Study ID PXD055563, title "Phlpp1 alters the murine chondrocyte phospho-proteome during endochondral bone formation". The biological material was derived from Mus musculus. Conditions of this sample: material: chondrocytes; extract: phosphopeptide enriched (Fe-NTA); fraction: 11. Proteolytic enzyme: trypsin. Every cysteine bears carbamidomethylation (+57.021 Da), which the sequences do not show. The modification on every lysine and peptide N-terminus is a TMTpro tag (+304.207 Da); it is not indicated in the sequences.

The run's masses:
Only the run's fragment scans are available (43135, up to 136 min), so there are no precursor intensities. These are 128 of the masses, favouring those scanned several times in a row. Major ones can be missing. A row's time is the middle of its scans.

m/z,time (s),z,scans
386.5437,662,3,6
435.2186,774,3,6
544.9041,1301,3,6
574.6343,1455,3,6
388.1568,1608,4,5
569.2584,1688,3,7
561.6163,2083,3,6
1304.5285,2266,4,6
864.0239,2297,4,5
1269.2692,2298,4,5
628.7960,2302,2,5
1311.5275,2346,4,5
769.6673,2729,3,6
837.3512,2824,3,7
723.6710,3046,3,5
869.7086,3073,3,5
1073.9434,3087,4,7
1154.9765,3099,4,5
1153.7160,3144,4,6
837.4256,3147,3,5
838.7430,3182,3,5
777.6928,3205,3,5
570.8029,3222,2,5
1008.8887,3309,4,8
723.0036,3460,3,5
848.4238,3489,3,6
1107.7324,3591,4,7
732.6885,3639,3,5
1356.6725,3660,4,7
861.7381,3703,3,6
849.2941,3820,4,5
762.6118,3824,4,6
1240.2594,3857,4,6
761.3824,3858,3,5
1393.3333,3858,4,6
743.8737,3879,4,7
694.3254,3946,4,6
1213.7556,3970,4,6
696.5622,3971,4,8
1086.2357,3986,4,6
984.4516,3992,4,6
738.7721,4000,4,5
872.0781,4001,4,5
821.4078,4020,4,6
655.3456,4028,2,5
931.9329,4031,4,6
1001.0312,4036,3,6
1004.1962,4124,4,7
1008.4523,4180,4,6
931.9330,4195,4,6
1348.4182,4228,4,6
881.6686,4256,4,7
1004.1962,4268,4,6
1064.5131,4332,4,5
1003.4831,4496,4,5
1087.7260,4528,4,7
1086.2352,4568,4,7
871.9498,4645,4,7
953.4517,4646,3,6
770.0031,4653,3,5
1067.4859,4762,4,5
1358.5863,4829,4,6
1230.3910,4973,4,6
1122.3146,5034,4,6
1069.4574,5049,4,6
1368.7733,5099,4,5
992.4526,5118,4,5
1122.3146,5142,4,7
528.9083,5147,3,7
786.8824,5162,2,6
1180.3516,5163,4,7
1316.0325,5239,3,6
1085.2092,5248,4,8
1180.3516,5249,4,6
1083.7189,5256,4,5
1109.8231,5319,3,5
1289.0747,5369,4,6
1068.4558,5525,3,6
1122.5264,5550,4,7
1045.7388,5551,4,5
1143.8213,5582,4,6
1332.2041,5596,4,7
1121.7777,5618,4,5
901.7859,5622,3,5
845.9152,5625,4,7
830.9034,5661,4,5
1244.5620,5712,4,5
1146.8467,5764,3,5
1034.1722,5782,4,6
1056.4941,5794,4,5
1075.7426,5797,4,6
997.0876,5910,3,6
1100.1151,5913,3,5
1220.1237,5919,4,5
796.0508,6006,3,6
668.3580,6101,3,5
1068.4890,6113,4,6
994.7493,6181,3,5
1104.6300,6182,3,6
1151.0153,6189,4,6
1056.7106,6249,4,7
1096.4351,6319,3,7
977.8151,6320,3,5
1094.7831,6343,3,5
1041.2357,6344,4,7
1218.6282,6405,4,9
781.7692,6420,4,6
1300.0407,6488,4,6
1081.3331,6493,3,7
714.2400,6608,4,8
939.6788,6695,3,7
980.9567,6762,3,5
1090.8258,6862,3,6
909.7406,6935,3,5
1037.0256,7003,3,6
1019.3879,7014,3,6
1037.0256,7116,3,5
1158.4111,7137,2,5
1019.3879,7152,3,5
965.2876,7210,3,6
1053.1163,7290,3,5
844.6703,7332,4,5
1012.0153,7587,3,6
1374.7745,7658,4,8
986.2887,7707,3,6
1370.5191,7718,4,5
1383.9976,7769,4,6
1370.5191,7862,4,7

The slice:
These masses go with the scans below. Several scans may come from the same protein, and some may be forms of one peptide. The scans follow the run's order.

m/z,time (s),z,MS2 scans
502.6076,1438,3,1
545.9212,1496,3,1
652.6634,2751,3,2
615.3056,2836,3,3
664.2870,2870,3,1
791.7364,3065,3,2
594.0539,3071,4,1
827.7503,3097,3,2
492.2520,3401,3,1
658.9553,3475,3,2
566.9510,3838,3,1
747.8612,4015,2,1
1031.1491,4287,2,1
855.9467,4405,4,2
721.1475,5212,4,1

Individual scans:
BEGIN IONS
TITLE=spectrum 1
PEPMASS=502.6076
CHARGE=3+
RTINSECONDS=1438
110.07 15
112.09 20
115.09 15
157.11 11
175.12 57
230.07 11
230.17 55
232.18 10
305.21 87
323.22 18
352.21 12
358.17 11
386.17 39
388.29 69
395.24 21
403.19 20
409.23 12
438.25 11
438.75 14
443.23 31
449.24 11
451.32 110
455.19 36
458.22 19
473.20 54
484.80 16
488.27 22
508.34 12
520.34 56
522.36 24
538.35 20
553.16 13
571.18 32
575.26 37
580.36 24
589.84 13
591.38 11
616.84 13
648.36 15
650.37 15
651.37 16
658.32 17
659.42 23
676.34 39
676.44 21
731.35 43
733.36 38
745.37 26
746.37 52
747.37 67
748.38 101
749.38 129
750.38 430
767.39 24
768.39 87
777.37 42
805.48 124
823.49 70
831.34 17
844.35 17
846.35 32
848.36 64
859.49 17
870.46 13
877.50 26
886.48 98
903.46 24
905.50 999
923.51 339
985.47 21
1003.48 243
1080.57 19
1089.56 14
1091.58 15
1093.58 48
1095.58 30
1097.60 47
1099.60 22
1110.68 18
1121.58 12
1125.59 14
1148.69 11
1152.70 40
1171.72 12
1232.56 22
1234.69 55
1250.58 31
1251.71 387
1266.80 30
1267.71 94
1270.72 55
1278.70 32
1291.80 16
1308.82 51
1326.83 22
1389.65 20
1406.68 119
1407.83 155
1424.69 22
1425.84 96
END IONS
Rank 1: RQNNS(ph)AK
Confidence: 40%
Runners-up: something unlisted - 60%
From: Isoform 2 of Phosphatidylinositol 4-kinase beta (Pi4kb, Q8BKC8-2) (or a close relative), if the peptide is right
Peak annotations: 112.09 [imm(R-NH3)], 305.21 [intact tag], 352.21 [b3(2+)], 409.23 [b4(2+)], 451.32 [y1], 522.36 [y2], 591.38 [y3-H3PO4], 886.48 [b5-H3PO4]

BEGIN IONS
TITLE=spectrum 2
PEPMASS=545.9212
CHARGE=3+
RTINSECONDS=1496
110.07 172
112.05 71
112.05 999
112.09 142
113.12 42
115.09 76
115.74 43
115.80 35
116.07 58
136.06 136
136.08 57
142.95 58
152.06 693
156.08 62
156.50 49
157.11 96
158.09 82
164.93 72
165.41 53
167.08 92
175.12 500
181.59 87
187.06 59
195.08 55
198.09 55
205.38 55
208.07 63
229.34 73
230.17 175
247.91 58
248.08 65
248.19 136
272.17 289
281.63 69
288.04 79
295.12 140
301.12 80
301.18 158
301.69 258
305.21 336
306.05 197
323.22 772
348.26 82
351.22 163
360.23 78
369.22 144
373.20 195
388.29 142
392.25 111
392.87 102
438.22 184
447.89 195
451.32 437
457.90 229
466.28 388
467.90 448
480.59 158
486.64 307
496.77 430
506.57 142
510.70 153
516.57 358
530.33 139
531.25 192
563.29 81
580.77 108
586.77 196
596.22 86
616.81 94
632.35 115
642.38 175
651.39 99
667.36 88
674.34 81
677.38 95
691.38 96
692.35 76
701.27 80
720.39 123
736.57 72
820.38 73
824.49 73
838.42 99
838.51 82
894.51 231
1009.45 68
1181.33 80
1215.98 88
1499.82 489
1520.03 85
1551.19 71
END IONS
Rank 1: unknown

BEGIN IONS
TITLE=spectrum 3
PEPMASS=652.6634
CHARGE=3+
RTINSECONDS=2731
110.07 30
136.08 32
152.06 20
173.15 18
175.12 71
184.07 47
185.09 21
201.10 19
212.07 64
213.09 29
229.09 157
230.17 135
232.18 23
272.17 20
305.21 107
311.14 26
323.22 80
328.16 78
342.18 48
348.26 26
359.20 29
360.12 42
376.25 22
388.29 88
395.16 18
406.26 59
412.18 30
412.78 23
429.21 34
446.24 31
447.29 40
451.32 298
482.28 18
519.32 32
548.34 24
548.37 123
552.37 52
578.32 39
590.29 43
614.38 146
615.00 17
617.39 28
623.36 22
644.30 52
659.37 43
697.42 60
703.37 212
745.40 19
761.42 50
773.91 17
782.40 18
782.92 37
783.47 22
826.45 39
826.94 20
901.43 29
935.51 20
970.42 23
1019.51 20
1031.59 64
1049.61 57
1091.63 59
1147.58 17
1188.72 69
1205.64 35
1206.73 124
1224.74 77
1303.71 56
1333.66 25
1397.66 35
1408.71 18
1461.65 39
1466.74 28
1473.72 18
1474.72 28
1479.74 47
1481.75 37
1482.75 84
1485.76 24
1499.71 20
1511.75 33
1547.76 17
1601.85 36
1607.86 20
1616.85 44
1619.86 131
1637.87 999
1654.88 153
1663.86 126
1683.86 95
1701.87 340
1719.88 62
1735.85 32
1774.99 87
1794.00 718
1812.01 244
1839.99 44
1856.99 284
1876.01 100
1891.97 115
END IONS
Rank 1: SKS(ph)M(ox)DLGSSPSR
Confidence: 80%
Runners-up: S(ph)KSM(ox)DLGSSPSR - 10%
From: Partitioning defective 3 homolog (Pard3, B7ZNY3)
Peak annotations, taking the likeliest candidate: 175.12 [y1], 305.21 [intact tag], 342.18 [y3-NH3], 359.20 [y3], 412.78 [b2(2+)], 429.21 [y4-NH3], 446.24 [y4], 447.29 [b3-H3PO4(2+)], 578.32 [b5-H3PO4(2+)], 590.29 [y6], 703.37 [y7], 901.43 [y9-CH4SO]

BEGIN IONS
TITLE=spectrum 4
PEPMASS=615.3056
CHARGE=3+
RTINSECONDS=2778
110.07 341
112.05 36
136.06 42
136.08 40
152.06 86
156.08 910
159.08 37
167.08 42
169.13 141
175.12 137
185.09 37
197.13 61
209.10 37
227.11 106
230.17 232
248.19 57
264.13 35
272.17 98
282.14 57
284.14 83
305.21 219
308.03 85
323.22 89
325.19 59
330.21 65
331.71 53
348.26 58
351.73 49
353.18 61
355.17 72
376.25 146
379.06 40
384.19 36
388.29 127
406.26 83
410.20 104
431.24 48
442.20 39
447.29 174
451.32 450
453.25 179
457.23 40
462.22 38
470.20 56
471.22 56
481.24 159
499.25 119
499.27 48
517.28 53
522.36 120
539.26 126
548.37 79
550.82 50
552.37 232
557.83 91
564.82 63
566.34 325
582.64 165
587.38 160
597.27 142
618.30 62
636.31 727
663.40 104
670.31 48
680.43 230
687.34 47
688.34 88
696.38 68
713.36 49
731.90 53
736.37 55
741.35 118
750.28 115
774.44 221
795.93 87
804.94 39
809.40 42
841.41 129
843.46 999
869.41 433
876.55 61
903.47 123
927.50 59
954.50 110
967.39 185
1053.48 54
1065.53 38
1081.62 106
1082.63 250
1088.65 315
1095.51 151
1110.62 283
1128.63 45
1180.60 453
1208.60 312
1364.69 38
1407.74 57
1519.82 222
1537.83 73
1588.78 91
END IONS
Rank 1: TPRDS(ph)PGIPPSAGAH
Confidence: 99%
Runners-up: nothing close
From: Ribosomal protein S6 kinase alpha-1 (Rps6ka1, P18653)
Peak annotations: 110.07 [imm(H)], 156.08 [y1], 159.08 [int SA], 167.08 [int PS-H2O], 185.09 [int PS], 209.10 [y2-H2O], 227.11 [y2], 264.13 [int PPS-H2O], 282.14 [int PPS], 284.14 [y3], 305.21 [intact tag], 330.21 [b3(2+)], 353.18 [int PPSA], 355.17 [y4], 384.19 [int PSAGA], 406.26 [b1], 410.20 [int PPSAG], 442.20 [y5], 462.22 [b5-H2O(2+)], 471.22 [b5(2+)], 481.24 [int PPSAGA], 499.27 [b7-H3PO4(2+)], 539.26 [y6], 582.64 [p-H3PO4(3+)], 618.30 [y7-H2O], 636.31 [y7], 696.38 [b11-H3PO4(2+)], 731.90 [b12-H3PO4(2+)], 736.37 [b11-H2O(2+)], 774.44 [b4], 795.93 [b14-H3PO4(2+)], 809.40 [b13(2+)], 843.46 [b5-H3PO4], 903.47 [y10], 1095.51 [b7], 1110.62 [b8-H3PO4], 1180.60 [a8], 1208.60 [b8], 1519.82 [b13-H3PO4]

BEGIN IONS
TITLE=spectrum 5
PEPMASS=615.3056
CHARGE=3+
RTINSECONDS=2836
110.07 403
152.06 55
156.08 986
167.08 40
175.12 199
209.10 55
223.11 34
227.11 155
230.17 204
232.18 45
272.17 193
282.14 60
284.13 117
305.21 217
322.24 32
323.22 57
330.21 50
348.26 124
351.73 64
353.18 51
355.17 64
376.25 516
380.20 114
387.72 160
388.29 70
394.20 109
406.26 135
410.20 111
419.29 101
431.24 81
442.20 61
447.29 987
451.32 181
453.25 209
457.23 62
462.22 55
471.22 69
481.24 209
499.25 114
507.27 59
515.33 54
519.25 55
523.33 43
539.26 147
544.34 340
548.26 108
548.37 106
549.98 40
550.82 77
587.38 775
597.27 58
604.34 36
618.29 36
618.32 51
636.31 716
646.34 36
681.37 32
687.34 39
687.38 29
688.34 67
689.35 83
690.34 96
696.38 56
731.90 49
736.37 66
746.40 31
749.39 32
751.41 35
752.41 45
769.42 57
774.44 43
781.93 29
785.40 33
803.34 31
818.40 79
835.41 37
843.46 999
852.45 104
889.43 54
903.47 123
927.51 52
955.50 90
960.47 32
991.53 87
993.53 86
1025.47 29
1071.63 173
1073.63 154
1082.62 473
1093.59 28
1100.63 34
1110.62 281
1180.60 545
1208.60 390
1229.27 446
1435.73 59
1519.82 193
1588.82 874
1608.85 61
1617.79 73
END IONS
The same precursor as scan 4. Shared peaks include that scan's y1, y2, y3, y4, y5, y6, y7 and y10.
Rank 1: TPRDS(ph)PGIPPSAGAH
Confidence: 99%
Runners-up: nothing close
From: Ribosomal protein S6 kinase alpha-1 (Rps6ka1, P18653)
Peak annotations: 110.07 [imm(H)], 156.08 [y1], 209.10 [y2-H2O], 227.11 [y2], 282.14 [int PPS], 284.13 [y3], 305.21 [intact tag], 330.21 [b3(2+)], 353.18 [int PPSA], 355.17 [y4], 387.72 [b4(2+)], 406.26 [b1], 410.20 [int PPSAG], 442.20 [y5], 462.22 [b5-H2O(2+)], 471.22 [b5(2+)], 481.24 [int PPSAGA], 539.26 [y6], 548.26 [b7(2+)], 604.34 [b9-H3PO4(2+)], 618.29 [y7-H2O], 636.31 [y7], 696.38 [b11-H3PO4(2+)], 731.90 [b12-H3PO4(2+)], 736.37 [b11-H2O(2+)], 749.39 [y8], 774.44 [b4], 843.46 [b5-H3PO4], 903.47 [y10], 1110.62 [b8-H3PO4], 1180.60 [a8], 1208.60 [b8], 1519.82 [b13-H3PO4], 1617.79 [b13]

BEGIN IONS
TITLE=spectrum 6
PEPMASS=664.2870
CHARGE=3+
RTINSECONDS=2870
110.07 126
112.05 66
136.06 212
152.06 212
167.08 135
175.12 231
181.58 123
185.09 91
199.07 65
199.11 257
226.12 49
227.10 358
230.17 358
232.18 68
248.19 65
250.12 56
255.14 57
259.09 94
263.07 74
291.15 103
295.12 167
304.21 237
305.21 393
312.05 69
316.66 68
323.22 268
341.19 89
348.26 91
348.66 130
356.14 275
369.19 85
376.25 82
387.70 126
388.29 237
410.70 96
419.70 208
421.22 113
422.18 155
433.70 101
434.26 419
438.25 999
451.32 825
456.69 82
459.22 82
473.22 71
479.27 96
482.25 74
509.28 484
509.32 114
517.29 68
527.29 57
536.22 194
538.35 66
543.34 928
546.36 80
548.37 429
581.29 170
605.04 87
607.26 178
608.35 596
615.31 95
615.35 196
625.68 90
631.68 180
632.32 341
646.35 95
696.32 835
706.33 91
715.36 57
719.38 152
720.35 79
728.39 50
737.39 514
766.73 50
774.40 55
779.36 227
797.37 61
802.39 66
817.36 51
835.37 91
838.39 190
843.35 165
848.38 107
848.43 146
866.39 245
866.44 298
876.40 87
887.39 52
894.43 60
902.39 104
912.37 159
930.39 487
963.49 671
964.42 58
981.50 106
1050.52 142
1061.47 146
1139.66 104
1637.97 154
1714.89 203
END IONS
Rank 1: EM(ox)DM(ox)SPEEVAPS(ph)PR
Confidence: 99%
Runners-up: nothing close
From: E3 ubiquitin-protein ligase TRIM32 (Trim32, Q8CH72)
Peak annotations: 175.12 [y1], 255.14 [y2-NH3], 305.21 [intact tag], 341.19 [y3-H3PO4], 356.14 [int PEE], 434.26 [b1], 438.25 [y4-H3PO4], 482.25 [y9-H3PO4(2+)], 509.28 [y5-H3PO4], 517.29 [b2-CH4SO], 536.22 [y4], 581.29 [b2], 607.26 [y5], 608.35 [y6-H3PO4], 632.32 [b3-CH4SO], 696.32 [b3], 706.33 [y6], 737.39 [y7-H3PO4], 779.36 [b4-CH4SO], 817.36 [y7-H2O], 835.37 [y7], 843.35 [b4], 866.39 [b5-CH4SO], 866.44 [y8-H3PO4], 902.39 [a5], 912.37 [b5-H2O], 930.39 [b5], 963.49 [y9-H3PO4], 964.42 [y8], 1050.52 [y10-H3PO4], 1061.47 [y9]

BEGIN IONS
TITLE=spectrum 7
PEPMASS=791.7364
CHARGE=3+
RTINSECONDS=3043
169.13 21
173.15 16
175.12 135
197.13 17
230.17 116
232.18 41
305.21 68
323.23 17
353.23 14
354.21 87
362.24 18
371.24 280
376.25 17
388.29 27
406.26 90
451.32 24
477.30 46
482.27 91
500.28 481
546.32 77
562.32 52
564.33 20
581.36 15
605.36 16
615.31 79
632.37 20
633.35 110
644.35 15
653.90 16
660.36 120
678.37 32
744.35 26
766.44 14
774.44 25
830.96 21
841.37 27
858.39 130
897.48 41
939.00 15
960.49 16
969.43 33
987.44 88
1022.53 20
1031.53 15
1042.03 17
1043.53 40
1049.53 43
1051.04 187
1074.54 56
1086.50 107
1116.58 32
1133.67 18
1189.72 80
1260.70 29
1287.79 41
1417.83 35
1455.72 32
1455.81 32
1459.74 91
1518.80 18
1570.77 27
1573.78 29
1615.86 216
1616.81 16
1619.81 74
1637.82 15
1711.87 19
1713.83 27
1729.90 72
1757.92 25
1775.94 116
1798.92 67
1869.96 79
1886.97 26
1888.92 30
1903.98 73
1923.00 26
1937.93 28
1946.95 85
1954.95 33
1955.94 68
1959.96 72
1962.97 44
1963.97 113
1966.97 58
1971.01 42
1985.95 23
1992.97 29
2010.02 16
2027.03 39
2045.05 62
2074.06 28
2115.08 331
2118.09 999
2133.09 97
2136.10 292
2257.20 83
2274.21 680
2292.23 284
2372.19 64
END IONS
Rank 1: TAS(ph)NPKVENEDEPVR
Confidence: 99%
Runners-up: nothing close
From: Isoform 2 of Phosphatidylinositol 4-kinase beta (Pi4kb, Q8BKC8-2)
Peak annotations: 175.12 [y1], 305.21 [intact tag], 353.23 [y3-H2O], 354.21 [y3-NH3], 371.24 [y3], 406.26 [b1], 477.30 [b2], 482.27 [y4-H2O], 500.28 [y4], 546.32 [b3-H3PO4], 615.31 [y5], 644.35 [b6(2+)], 660.36 [b4-H3PO4], 744.35 [y6], 766.44 [b9-H3PO4(2+)], 830.96 [b10-H3PO4(2+)], 841.37 [y7-NH3], 858.39 [y7], 969.43 [y8-H2O], 987.44 [y8], 1086.50 [y9], 1189.72 [b6-H3PO4], 1417.83 [b8-H3PO4], 1518.80 [y10], 1615.86 [y11], 1729.90 [y12], 1775.94 [b11-H3PO4], 1798.92 [y13-H3PO4], 1869.96 [y14-H3PO4], 1985.95 [b12-NH3]

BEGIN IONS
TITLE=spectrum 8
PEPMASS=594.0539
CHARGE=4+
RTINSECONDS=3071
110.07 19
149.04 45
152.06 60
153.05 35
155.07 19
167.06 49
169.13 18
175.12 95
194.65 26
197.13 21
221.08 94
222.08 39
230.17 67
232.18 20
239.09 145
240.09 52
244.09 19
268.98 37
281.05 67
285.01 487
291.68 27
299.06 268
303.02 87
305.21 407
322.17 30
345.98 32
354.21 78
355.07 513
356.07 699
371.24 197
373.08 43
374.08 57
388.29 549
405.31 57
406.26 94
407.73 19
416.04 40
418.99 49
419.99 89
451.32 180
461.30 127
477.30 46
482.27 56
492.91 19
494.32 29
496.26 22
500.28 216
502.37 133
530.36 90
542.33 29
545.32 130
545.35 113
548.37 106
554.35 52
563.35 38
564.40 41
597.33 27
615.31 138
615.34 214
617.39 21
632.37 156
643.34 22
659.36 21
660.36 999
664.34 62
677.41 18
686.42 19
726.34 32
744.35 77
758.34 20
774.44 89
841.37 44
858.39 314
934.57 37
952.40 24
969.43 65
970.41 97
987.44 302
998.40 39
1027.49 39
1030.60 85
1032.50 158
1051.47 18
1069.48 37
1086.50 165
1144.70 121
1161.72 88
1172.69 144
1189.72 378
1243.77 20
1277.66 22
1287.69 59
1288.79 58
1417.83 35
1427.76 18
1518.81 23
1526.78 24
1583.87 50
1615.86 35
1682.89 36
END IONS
The same neutral mass as scan 7, in a different charge state and at about the same time. The peaks in common include scan 7's y4, y5, y6, y7, y8, y9, y10 and y11.
Rank 1: TAS(ph)NPKVENEDEPVR
Confidence: 99%
Runners-up: nothing close
From: Isoform 2 of Phosphatidylinositol 4-kinase beta (Pi4kb, Q8BKC8-2)
Peak annotations: 175.12 [y1], 305.21 [intact tag], 354.21 [y3-NH3], 371.24 [y3], 406.26 [b1], 477.30 [b2], 482.27 [y4-H2O], 500.28 [y4], 615.31 [y5], 660.36 [b4-H3PO4], 726.34 [y6-H2O], 744.35 [y6], 758.34 [b4], 841.37 [y7-NH3], 858.39 [y7], 969.43 [y8-H2O], 970.41 [y8-NH3], 987.44 [y8], 1069.48 [y9-NH3], 1086.50 [y9], 1189.72 [b6-H3PO4], 1287.69 [b6], 1288.79 [b7-H3PO4], 1417.83 [b8-H3PO4], 1518.81 [y10], 1615.86 [y11]

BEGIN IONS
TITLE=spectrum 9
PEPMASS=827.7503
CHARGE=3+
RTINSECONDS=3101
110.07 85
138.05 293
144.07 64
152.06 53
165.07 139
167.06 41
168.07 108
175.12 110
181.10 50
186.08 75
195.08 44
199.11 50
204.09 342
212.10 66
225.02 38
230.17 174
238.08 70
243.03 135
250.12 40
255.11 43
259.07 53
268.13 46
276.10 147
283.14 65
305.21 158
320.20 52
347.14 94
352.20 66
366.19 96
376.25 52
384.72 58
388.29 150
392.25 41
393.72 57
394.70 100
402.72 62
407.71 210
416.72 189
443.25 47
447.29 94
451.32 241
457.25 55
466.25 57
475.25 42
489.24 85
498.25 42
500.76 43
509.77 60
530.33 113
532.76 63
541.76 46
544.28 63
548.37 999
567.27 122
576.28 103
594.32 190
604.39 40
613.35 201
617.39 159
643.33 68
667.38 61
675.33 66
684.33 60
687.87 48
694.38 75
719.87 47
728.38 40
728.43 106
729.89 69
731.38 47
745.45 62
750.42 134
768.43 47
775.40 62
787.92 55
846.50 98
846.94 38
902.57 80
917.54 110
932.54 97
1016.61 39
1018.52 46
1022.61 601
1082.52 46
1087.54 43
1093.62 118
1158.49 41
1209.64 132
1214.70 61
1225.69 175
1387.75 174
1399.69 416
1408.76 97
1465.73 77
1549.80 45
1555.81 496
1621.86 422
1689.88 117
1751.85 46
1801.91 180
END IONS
Rank 1: AAM(ox)HTYSSPTVATQS(ph)PK
Confidence: 98%
Runners-up: nothing close
From: Probable ATP-dependent RNA helicase DDX20 (Ddx20, Q9JJY4)
Peak annotations: 110.07 [imm(H)], 305.21 [intact tag], 366.19 [b4(2+)], 376.25 [b1], 407.71 [b5-H2O(2+)], 416.72 [b5(2+)], 447.29 [b2], 451.32 [y1], 489.24 [b6-H2O(2+)], 498.25 [b6(2+)], 530.33 [b3-CH4SO], 532.76 [b7-H2O(2+)], 541.76 [b7(2+)], 548.37 [y2], 576.28 [b8-H2O(2+)], 594.32 [b3], 617.39 [y3-H3PO4], 667.38 [b4-CH4SO], 675.33 [b10-H2O(2+)], 684.33 [b10(2+)], 731.38 [b4], 745.45 [y4-H3PO4], 768.43 [b5-CH4SO], 846.50 [y5-H3PO4], 917.54 [y6-H3PO4], 1016.61 [y7-H3PO4], 1018.52 [b7-CH4SO], 1082.52 [b7], 1214.70 [y9-H3PO4]

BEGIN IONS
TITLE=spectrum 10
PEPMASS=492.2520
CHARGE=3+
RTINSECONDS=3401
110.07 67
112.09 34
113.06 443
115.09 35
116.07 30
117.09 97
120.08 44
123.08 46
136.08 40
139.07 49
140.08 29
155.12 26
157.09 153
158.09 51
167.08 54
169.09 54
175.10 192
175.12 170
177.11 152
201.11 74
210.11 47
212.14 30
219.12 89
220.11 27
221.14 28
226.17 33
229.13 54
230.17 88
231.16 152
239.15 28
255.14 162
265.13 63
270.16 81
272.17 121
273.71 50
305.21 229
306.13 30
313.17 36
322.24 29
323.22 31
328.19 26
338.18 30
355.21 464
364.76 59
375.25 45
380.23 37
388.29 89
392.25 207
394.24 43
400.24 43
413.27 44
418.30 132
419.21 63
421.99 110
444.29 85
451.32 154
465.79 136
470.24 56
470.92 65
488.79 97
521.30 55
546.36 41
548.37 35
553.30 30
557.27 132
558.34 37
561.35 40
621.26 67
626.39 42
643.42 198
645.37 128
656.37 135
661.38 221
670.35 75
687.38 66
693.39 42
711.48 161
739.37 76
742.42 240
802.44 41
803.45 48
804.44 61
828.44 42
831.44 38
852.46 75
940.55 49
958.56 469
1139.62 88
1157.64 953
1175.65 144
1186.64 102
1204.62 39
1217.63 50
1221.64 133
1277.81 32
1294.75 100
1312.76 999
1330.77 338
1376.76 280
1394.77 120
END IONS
Rank 1: RIS(ph)LSDM(ox)PR
Confidence: 85%
Runners-up: something unlisted - 15%
From: Protein kinase C binding protein 1 (Zmynd8, Q80Y82)
Peak annotations: 112.09 [imm(R-NH3)], 158.09 [y1-NH3], 175.12 [y1], 210.11 [y3(2+)], 231.16 [b1(2+)], 255.14 [y2-NH3], 272.17 [y2], 305.21 [intact tag], 355.21 [y3-CH4SO], 419.21 [y3], 470.24 [y4-CH4SO], 470.92 [p-CH4SO(3+)], 553.30 [b7-H3PO4(2+)], 557.27 [y5-CH4SO], 621.26 [y5], 643.42 [b3-H3PO4], 670.35 [y6-CH4SO], 958.56 [b6-H3PO4]

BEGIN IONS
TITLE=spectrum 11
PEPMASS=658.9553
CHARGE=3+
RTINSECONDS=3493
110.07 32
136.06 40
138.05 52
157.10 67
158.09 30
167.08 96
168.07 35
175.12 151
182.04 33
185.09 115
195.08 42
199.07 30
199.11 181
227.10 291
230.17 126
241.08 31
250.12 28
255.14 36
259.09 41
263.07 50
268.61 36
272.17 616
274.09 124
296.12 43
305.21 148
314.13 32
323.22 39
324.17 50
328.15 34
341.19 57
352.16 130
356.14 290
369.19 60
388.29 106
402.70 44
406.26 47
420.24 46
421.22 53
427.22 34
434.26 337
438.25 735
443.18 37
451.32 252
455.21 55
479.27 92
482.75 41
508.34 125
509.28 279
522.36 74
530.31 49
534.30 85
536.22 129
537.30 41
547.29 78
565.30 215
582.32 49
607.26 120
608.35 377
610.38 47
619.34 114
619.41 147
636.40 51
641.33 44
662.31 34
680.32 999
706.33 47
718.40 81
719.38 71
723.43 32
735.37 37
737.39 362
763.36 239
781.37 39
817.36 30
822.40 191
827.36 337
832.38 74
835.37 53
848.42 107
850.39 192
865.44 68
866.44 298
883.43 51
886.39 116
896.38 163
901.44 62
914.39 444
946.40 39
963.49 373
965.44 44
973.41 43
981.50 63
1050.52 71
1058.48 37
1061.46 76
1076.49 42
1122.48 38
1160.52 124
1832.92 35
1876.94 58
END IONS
Relative to scan 6, this peptide measures about 16.00 Da lighter. Shared peaks include scan 6's b1, y1, y4, y5, y6, y7 and y9. Shifted by that mass: that scan's b2 to 565.30, b3 to 680.32, b4 to 827.36, b5 to 914.39.
Rank 1: EMDM(ox)SPEEVAPS(ph)PR
Confidence: 99%
Runners-up: nothing close
From: E3 ubiquitin-protein ligase TRIM32 (Trim32, Q8CH72)
Peak annotations: 157.10 [int SP-CO], 158.09 [y1-NH3], 167.08 [int SP-H2O], 175.12 [y1], 185.09 [int SP], 199.11 [int PE-CO], 227.10 [int PE], 241.08 [int EE-H2O], 255.14 [y2-NH3], 259.09 [int EE], 263.07 [int DM(ox)], 268.61 [y4(2+)], 272.17 [y2], 296.12 [int SPE-H2O], 305.21 [intact tag], 314.13 [int SPE], 341.19 [y3-H3PO4], 356.14 [int PEE], 406.26 [a1], 434.26 [b1], 438.25 [y4-H3PO4], 443.18 [int SPEE], 455.21 [int PEEV], 509.28 [y5-H3PO4], 536.22 [y4], 537.30 [a2], 547.29 [b2-H2O], 565.30 [b2], 607.26 [y5], 608.35 [y6-H3PO4], 662.31 [b3-H2O], 680.32 [b3], 706.33 [y6], 737.39 [y7-H3PO4], 763.36 [b4-CH4SO], 817.36 [y7-H2O], 827.36 [b4], 835.37 [y7], 850.39 [b5-CH4SO], 866.44 [y8-H3PO4], 886.39 [a5], 896.38 [b5-H2O], 914.39 [b5], 946.40 [y8-H2O], 963.49 [y9-H3PO4], 1050.52 [y10-H3PO4], 1061.46 [y9], 1076.49 [b7-CH4SO], 1122.48 [b7-H2O]

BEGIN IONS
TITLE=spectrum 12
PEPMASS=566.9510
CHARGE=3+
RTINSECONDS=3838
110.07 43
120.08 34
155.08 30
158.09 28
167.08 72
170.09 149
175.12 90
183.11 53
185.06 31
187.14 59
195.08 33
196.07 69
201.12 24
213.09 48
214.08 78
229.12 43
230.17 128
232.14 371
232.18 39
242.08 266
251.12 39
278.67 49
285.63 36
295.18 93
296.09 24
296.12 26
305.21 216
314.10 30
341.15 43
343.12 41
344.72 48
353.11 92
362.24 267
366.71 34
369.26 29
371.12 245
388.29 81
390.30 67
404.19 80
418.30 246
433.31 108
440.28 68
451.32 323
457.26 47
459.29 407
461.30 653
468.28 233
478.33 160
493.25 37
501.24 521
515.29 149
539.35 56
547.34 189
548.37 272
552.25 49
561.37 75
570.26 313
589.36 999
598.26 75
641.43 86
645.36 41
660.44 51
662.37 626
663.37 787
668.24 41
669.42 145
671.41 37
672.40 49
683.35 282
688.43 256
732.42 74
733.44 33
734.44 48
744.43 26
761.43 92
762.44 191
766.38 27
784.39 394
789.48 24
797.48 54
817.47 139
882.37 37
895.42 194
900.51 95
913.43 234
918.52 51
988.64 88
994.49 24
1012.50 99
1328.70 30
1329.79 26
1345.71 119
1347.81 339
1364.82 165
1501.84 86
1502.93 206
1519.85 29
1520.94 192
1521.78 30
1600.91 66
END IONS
Rank 1: GVQVETIS(ph)PGDGR
Confidence: 99%
Runners-up: nothing close
From: Peptidyl-prolyl cis-trans isomerase FKBP1A (Fkbp1a, P26883)
Peak annotations: 158.09 [y1-NH3], 175.12 [y1], 232.14 [y2], 251.12 [y5(2+)], 285.63 [y6-H3PO4(2+)], 305.21 [intact tag], 362.24 [b1], 404.19 [y4], 433.31 [a2], 461.30 [b2], 501.24 [y5], 561.37 [a3], 570.26 [y6-H3PO4], 589.36 [b3], 660.44 [a4], 668.24 [y6], 671.41 [b4-NH3], 683.35 [y7-H3PO4], 688.43 [b4], 784.39 [y8-H3PO4], 789.48 [a5], 817.47 [b5], 882.37 [y8], 900.51 [b6-H2O], 913.43 [y9-H3PO4], 918.52 [b6], 1012.50 [y10-H3PO4]

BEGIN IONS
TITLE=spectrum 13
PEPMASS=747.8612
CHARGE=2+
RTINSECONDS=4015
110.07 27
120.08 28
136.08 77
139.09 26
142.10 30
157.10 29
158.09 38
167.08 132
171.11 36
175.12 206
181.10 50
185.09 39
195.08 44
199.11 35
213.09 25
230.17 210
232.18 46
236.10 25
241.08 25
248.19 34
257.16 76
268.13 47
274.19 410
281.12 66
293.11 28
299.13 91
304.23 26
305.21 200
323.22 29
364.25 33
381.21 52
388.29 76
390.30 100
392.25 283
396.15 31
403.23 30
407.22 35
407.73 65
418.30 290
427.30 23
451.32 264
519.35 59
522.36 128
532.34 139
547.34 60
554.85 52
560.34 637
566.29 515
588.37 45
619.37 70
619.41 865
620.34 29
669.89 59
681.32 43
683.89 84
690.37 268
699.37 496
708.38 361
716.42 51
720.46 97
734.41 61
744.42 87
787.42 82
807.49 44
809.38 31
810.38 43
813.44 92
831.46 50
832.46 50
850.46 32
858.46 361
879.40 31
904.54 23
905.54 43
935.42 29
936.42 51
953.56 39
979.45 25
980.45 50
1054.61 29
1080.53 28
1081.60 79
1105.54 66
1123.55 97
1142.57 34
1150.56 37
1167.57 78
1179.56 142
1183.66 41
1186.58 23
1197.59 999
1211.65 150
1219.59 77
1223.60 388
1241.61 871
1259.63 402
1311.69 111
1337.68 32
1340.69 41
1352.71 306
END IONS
Rank 1: LTS(ph)QDYEVR
Confidence: 98%
Runners-up: nothing close
From: Chromodomain-helicase-DNA-binding protein 8 (Chd8, Q09XV5)
Peak annotations: 136.08 [imm(Y)], 158.09 [y1-NH3], 175.12 [y1], 257.16 [y2-NH3], 274.19 [y2], 305.21 [intact tag], 390.30 [a1], 403.23 [y3], 418.30 [b1], 519.35 [b2], 566.29 [y4], 588.37 [b3-H3PO4], 681.32 [y5], 716.42 [b4-H3PO4], 809.38 [y6], 831.46 [b5-H3PO4], 832.46 [b5-H3PO4 iso1], 979.45 [y8-H3PO4], 1123.55 [b7-H3PO4]

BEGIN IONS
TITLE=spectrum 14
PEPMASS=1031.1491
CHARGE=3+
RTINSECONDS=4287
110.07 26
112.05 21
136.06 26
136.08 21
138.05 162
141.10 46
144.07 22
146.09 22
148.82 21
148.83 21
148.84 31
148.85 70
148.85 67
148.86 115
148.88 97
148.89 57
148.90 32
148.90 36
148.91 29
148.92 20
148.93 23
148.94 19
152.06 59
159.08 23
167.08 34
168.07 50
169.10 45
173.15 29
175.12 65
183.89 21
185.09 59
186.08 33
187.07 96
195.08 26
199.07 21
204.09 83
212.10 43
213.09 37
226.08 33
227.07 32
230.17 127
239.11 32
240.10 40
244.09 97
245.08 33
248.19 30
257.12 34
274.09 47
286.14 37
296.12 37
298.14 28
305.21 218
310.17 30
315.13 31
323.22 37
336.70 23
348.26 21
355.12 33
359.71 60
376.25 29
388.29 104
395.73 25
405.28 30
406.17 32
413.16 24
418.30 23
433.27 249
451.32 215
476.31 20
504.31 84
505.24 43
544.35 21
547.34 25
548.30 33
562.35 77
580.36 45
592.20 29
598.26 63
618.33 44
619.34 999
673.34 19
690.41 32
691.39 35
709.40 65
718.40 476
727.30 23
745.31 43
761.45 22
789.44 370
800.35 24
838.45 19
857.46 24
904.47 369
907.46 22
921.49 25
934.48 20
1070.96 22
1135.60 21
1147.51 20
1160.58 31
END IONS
Rank 1: unassigned

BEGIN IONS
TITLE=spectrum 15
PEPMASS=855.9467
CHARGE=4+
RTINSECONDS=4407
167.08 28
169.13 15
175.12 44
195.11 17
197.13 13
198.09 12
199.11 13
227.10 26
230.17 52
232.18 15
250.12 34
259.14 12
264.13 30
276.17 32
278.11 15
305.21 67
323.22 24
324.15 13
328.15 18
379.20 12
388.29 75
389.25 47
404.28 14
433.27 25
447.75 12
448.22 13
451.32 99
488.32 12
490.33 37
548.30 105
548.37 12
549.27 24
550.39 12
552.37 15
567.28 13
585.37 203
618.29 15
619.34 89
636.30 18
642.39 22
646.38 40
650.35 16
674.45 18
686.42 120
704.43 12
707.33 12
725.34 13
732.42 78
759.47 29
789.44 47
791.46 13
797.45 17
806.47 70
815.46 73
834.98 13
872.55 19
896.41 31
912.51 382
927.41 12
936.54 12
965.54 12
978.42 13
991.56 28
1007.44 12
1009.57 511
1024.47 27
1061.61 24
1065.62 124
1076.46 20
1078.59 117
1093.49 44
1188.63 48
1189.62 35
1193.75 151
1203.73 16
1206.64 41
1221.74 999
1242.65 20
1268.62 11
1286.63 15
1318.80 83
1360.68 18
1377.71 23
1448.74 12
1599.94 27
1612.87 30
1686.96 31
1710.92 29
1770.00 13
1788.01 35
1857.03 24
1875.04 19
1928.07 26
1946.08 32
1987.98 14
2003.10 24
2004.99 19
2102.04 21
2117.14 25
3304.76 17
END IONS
Rank 1: QDAIGKPPPSSTSAGNQS(ph)PPETPVLTR
Confidence: 99%
Runners-up: nothing close
From: Protein kinase C binding protein 1 (Zmynd8, Q80Y82)
Peak annotations: 169.13 [int PV-CO], 175.12 [y1], 195.11 [int PP], 197.13 [int PV], 199.11 [int TP], 227.10 [int PE], 259.14 [y2-NH3], 276.17 [y2], 305.21 [intact tag], 324.15 [int PPE], 328.15 [int PET], 379.20 [int PPPS], 389.25 [y3], 433.27 [b1], 447.75 [y8-H2O(2+)], 488.32 [y4], 490.33 [int GK], 548.30 [b2], 567.28 [int PPPSST], 585.37 [y5], 619.34 [b3], 674.45 [int AIGK], 686.42 [y6], 704.43 [a4], 732.42 [b4], 789.44 [b5], 791.46 [b10-H2O(2+)], 797.45 [y7-H2O], 815.46 [y7], 834.98 [b11-H2O(2+)], 912.51 [y8], 991.56 [y9-H2O], 1009.57 [y9], 1078.59 [y10-H3PO4], 1193.75 [a6], 1203.73 [b6-H2O], 1206.64 [y11-H3PO4], 1221.74 [b6], 1318.80 [b7], 1377.71 [y13-H3PO4], 1448.74 [y14-H3PO4], 1599.94 [b10], 1686.96 [b11], 1770.00 [b12-H2O], 1788.01 [b12], 1857.03 [b13-H2O], 1875.04 [b13], 1928.07 [b14-H2O], 1946.08 [b14], 2003.10 [b15], 2004.99 [y20-H3PO4], 2102.04 [y21-H3PO4], 2117.14 [b16]

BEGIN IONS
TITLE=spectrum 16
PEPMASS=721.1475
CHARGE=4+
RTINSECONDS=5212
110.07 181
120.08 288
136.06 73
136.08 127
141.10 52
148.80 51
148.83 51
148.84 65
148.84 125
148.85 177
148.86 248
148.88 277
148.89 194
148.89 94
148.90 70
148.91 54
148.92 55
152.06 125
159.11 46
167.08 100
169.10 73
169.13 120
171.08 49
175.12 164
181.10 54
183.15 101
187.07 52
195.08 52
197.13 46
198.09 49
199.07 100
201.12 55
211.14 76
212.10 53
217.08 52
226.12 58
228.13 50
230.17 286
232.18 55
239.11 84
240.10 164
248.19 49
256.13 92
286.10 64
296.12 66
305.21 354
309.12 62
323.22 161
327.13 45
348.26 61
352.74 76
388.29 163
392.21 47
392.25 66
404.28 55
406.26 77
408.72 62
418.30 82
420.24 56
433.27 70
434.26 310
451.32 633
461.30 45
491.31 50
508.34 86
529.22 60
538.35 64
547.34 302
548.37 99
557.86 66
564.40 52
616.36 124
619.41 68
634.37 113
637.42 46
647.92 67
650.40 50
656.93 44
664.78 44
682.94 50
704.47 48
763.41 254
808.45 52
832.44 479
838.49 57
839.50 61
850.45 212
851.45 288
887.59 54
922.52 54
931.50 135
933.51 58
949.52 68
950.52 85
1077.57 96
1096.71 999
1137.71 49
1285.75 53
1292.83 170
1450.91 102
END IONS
Rank 1: ELSESVQQQSAPVPLIS(ph)PKR
Confidence: 99%
Runners-up: nothing close
From: Protein kinase C binding protein 1 (Zmynd8, Q80Y82)
Peak annotations: 175.12 [y1], 305.21 [intact tag], 352.74 [y3(2+)], 406.26 [a1], 434.26 [b1], 547.34 [b2], 616.36 [b3-H2O], 634.37 [b3], 704.47 [y3], 763.41 [b4], 832.44 [b5-H2O], 850.45 [b5], 931.50 [b6-H2O], 949.52 [b6], 1077.57 [b7], 1096.71 [y7-H3PO4], 1292.83 [y9-H3PO4], 1450.91 [y11-H3PO4]

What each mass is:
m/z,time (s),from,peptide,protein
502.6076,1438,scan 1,RQNNS(ph)AK (only a guess),"Pi4kb (or a close relative), if the peptide is right"
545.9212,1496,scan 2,not assigned,-
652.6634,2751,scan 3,SKS(ph)M(ox)DLGSSPSR (site uncertain),Pard3
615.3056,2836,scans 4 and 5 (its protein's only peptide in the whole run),TPRDS(ph)PGIPPSAGAH,Rps6ka1 (rests on one peptide)
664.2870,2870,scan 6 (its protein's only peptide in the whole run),EM(ox)DM(ox)SPEEVAPS(ph)PR,Trim32 (rests on one peptide)
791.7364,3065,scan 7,TAS(ph)NPKVENEDEPVR,Pi4kb
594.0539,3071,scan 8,TAS(ph)NPKVENEDEPVR,Pi4kb
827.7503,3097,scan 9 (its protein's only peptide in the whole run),AAM(ox)HTYSSPTVATQS(ph)PK,Ddx20 (rests on one peptide)
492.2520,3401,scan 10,RIS(ph)LSDM(ox)PR,Zmynd8
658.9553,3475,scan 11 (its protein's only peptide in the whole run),EMDM(ox)SPEEVAPS(ph)PR,Trim32 (rests on one peptide)
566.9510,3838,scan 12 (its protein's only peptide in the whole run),GVQVETIS(ph)PGDGR,Fkbp1a (rests on one peptide)
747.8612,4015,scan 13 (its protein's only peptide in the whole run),LTS(ph)QDYEVR,Chd8 (rests on one peptide)
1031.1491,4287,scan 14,not assigned,-
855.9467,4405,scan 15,QDAIGKPPPSSTSAGNQS(ph)PPETPVLTR,Zmynd8
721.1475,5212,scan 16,ELSESVQQQSAPVPLIS(ph)PKR,Zmynd8

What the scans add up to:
- Scans 10, 15 and 16: 3 peptides of Protein kinase C binding protein 1 (Zmynd8, Q80Y82). These scans cover residues 447-455, 557-576 and 766-792 of its 1255 residues.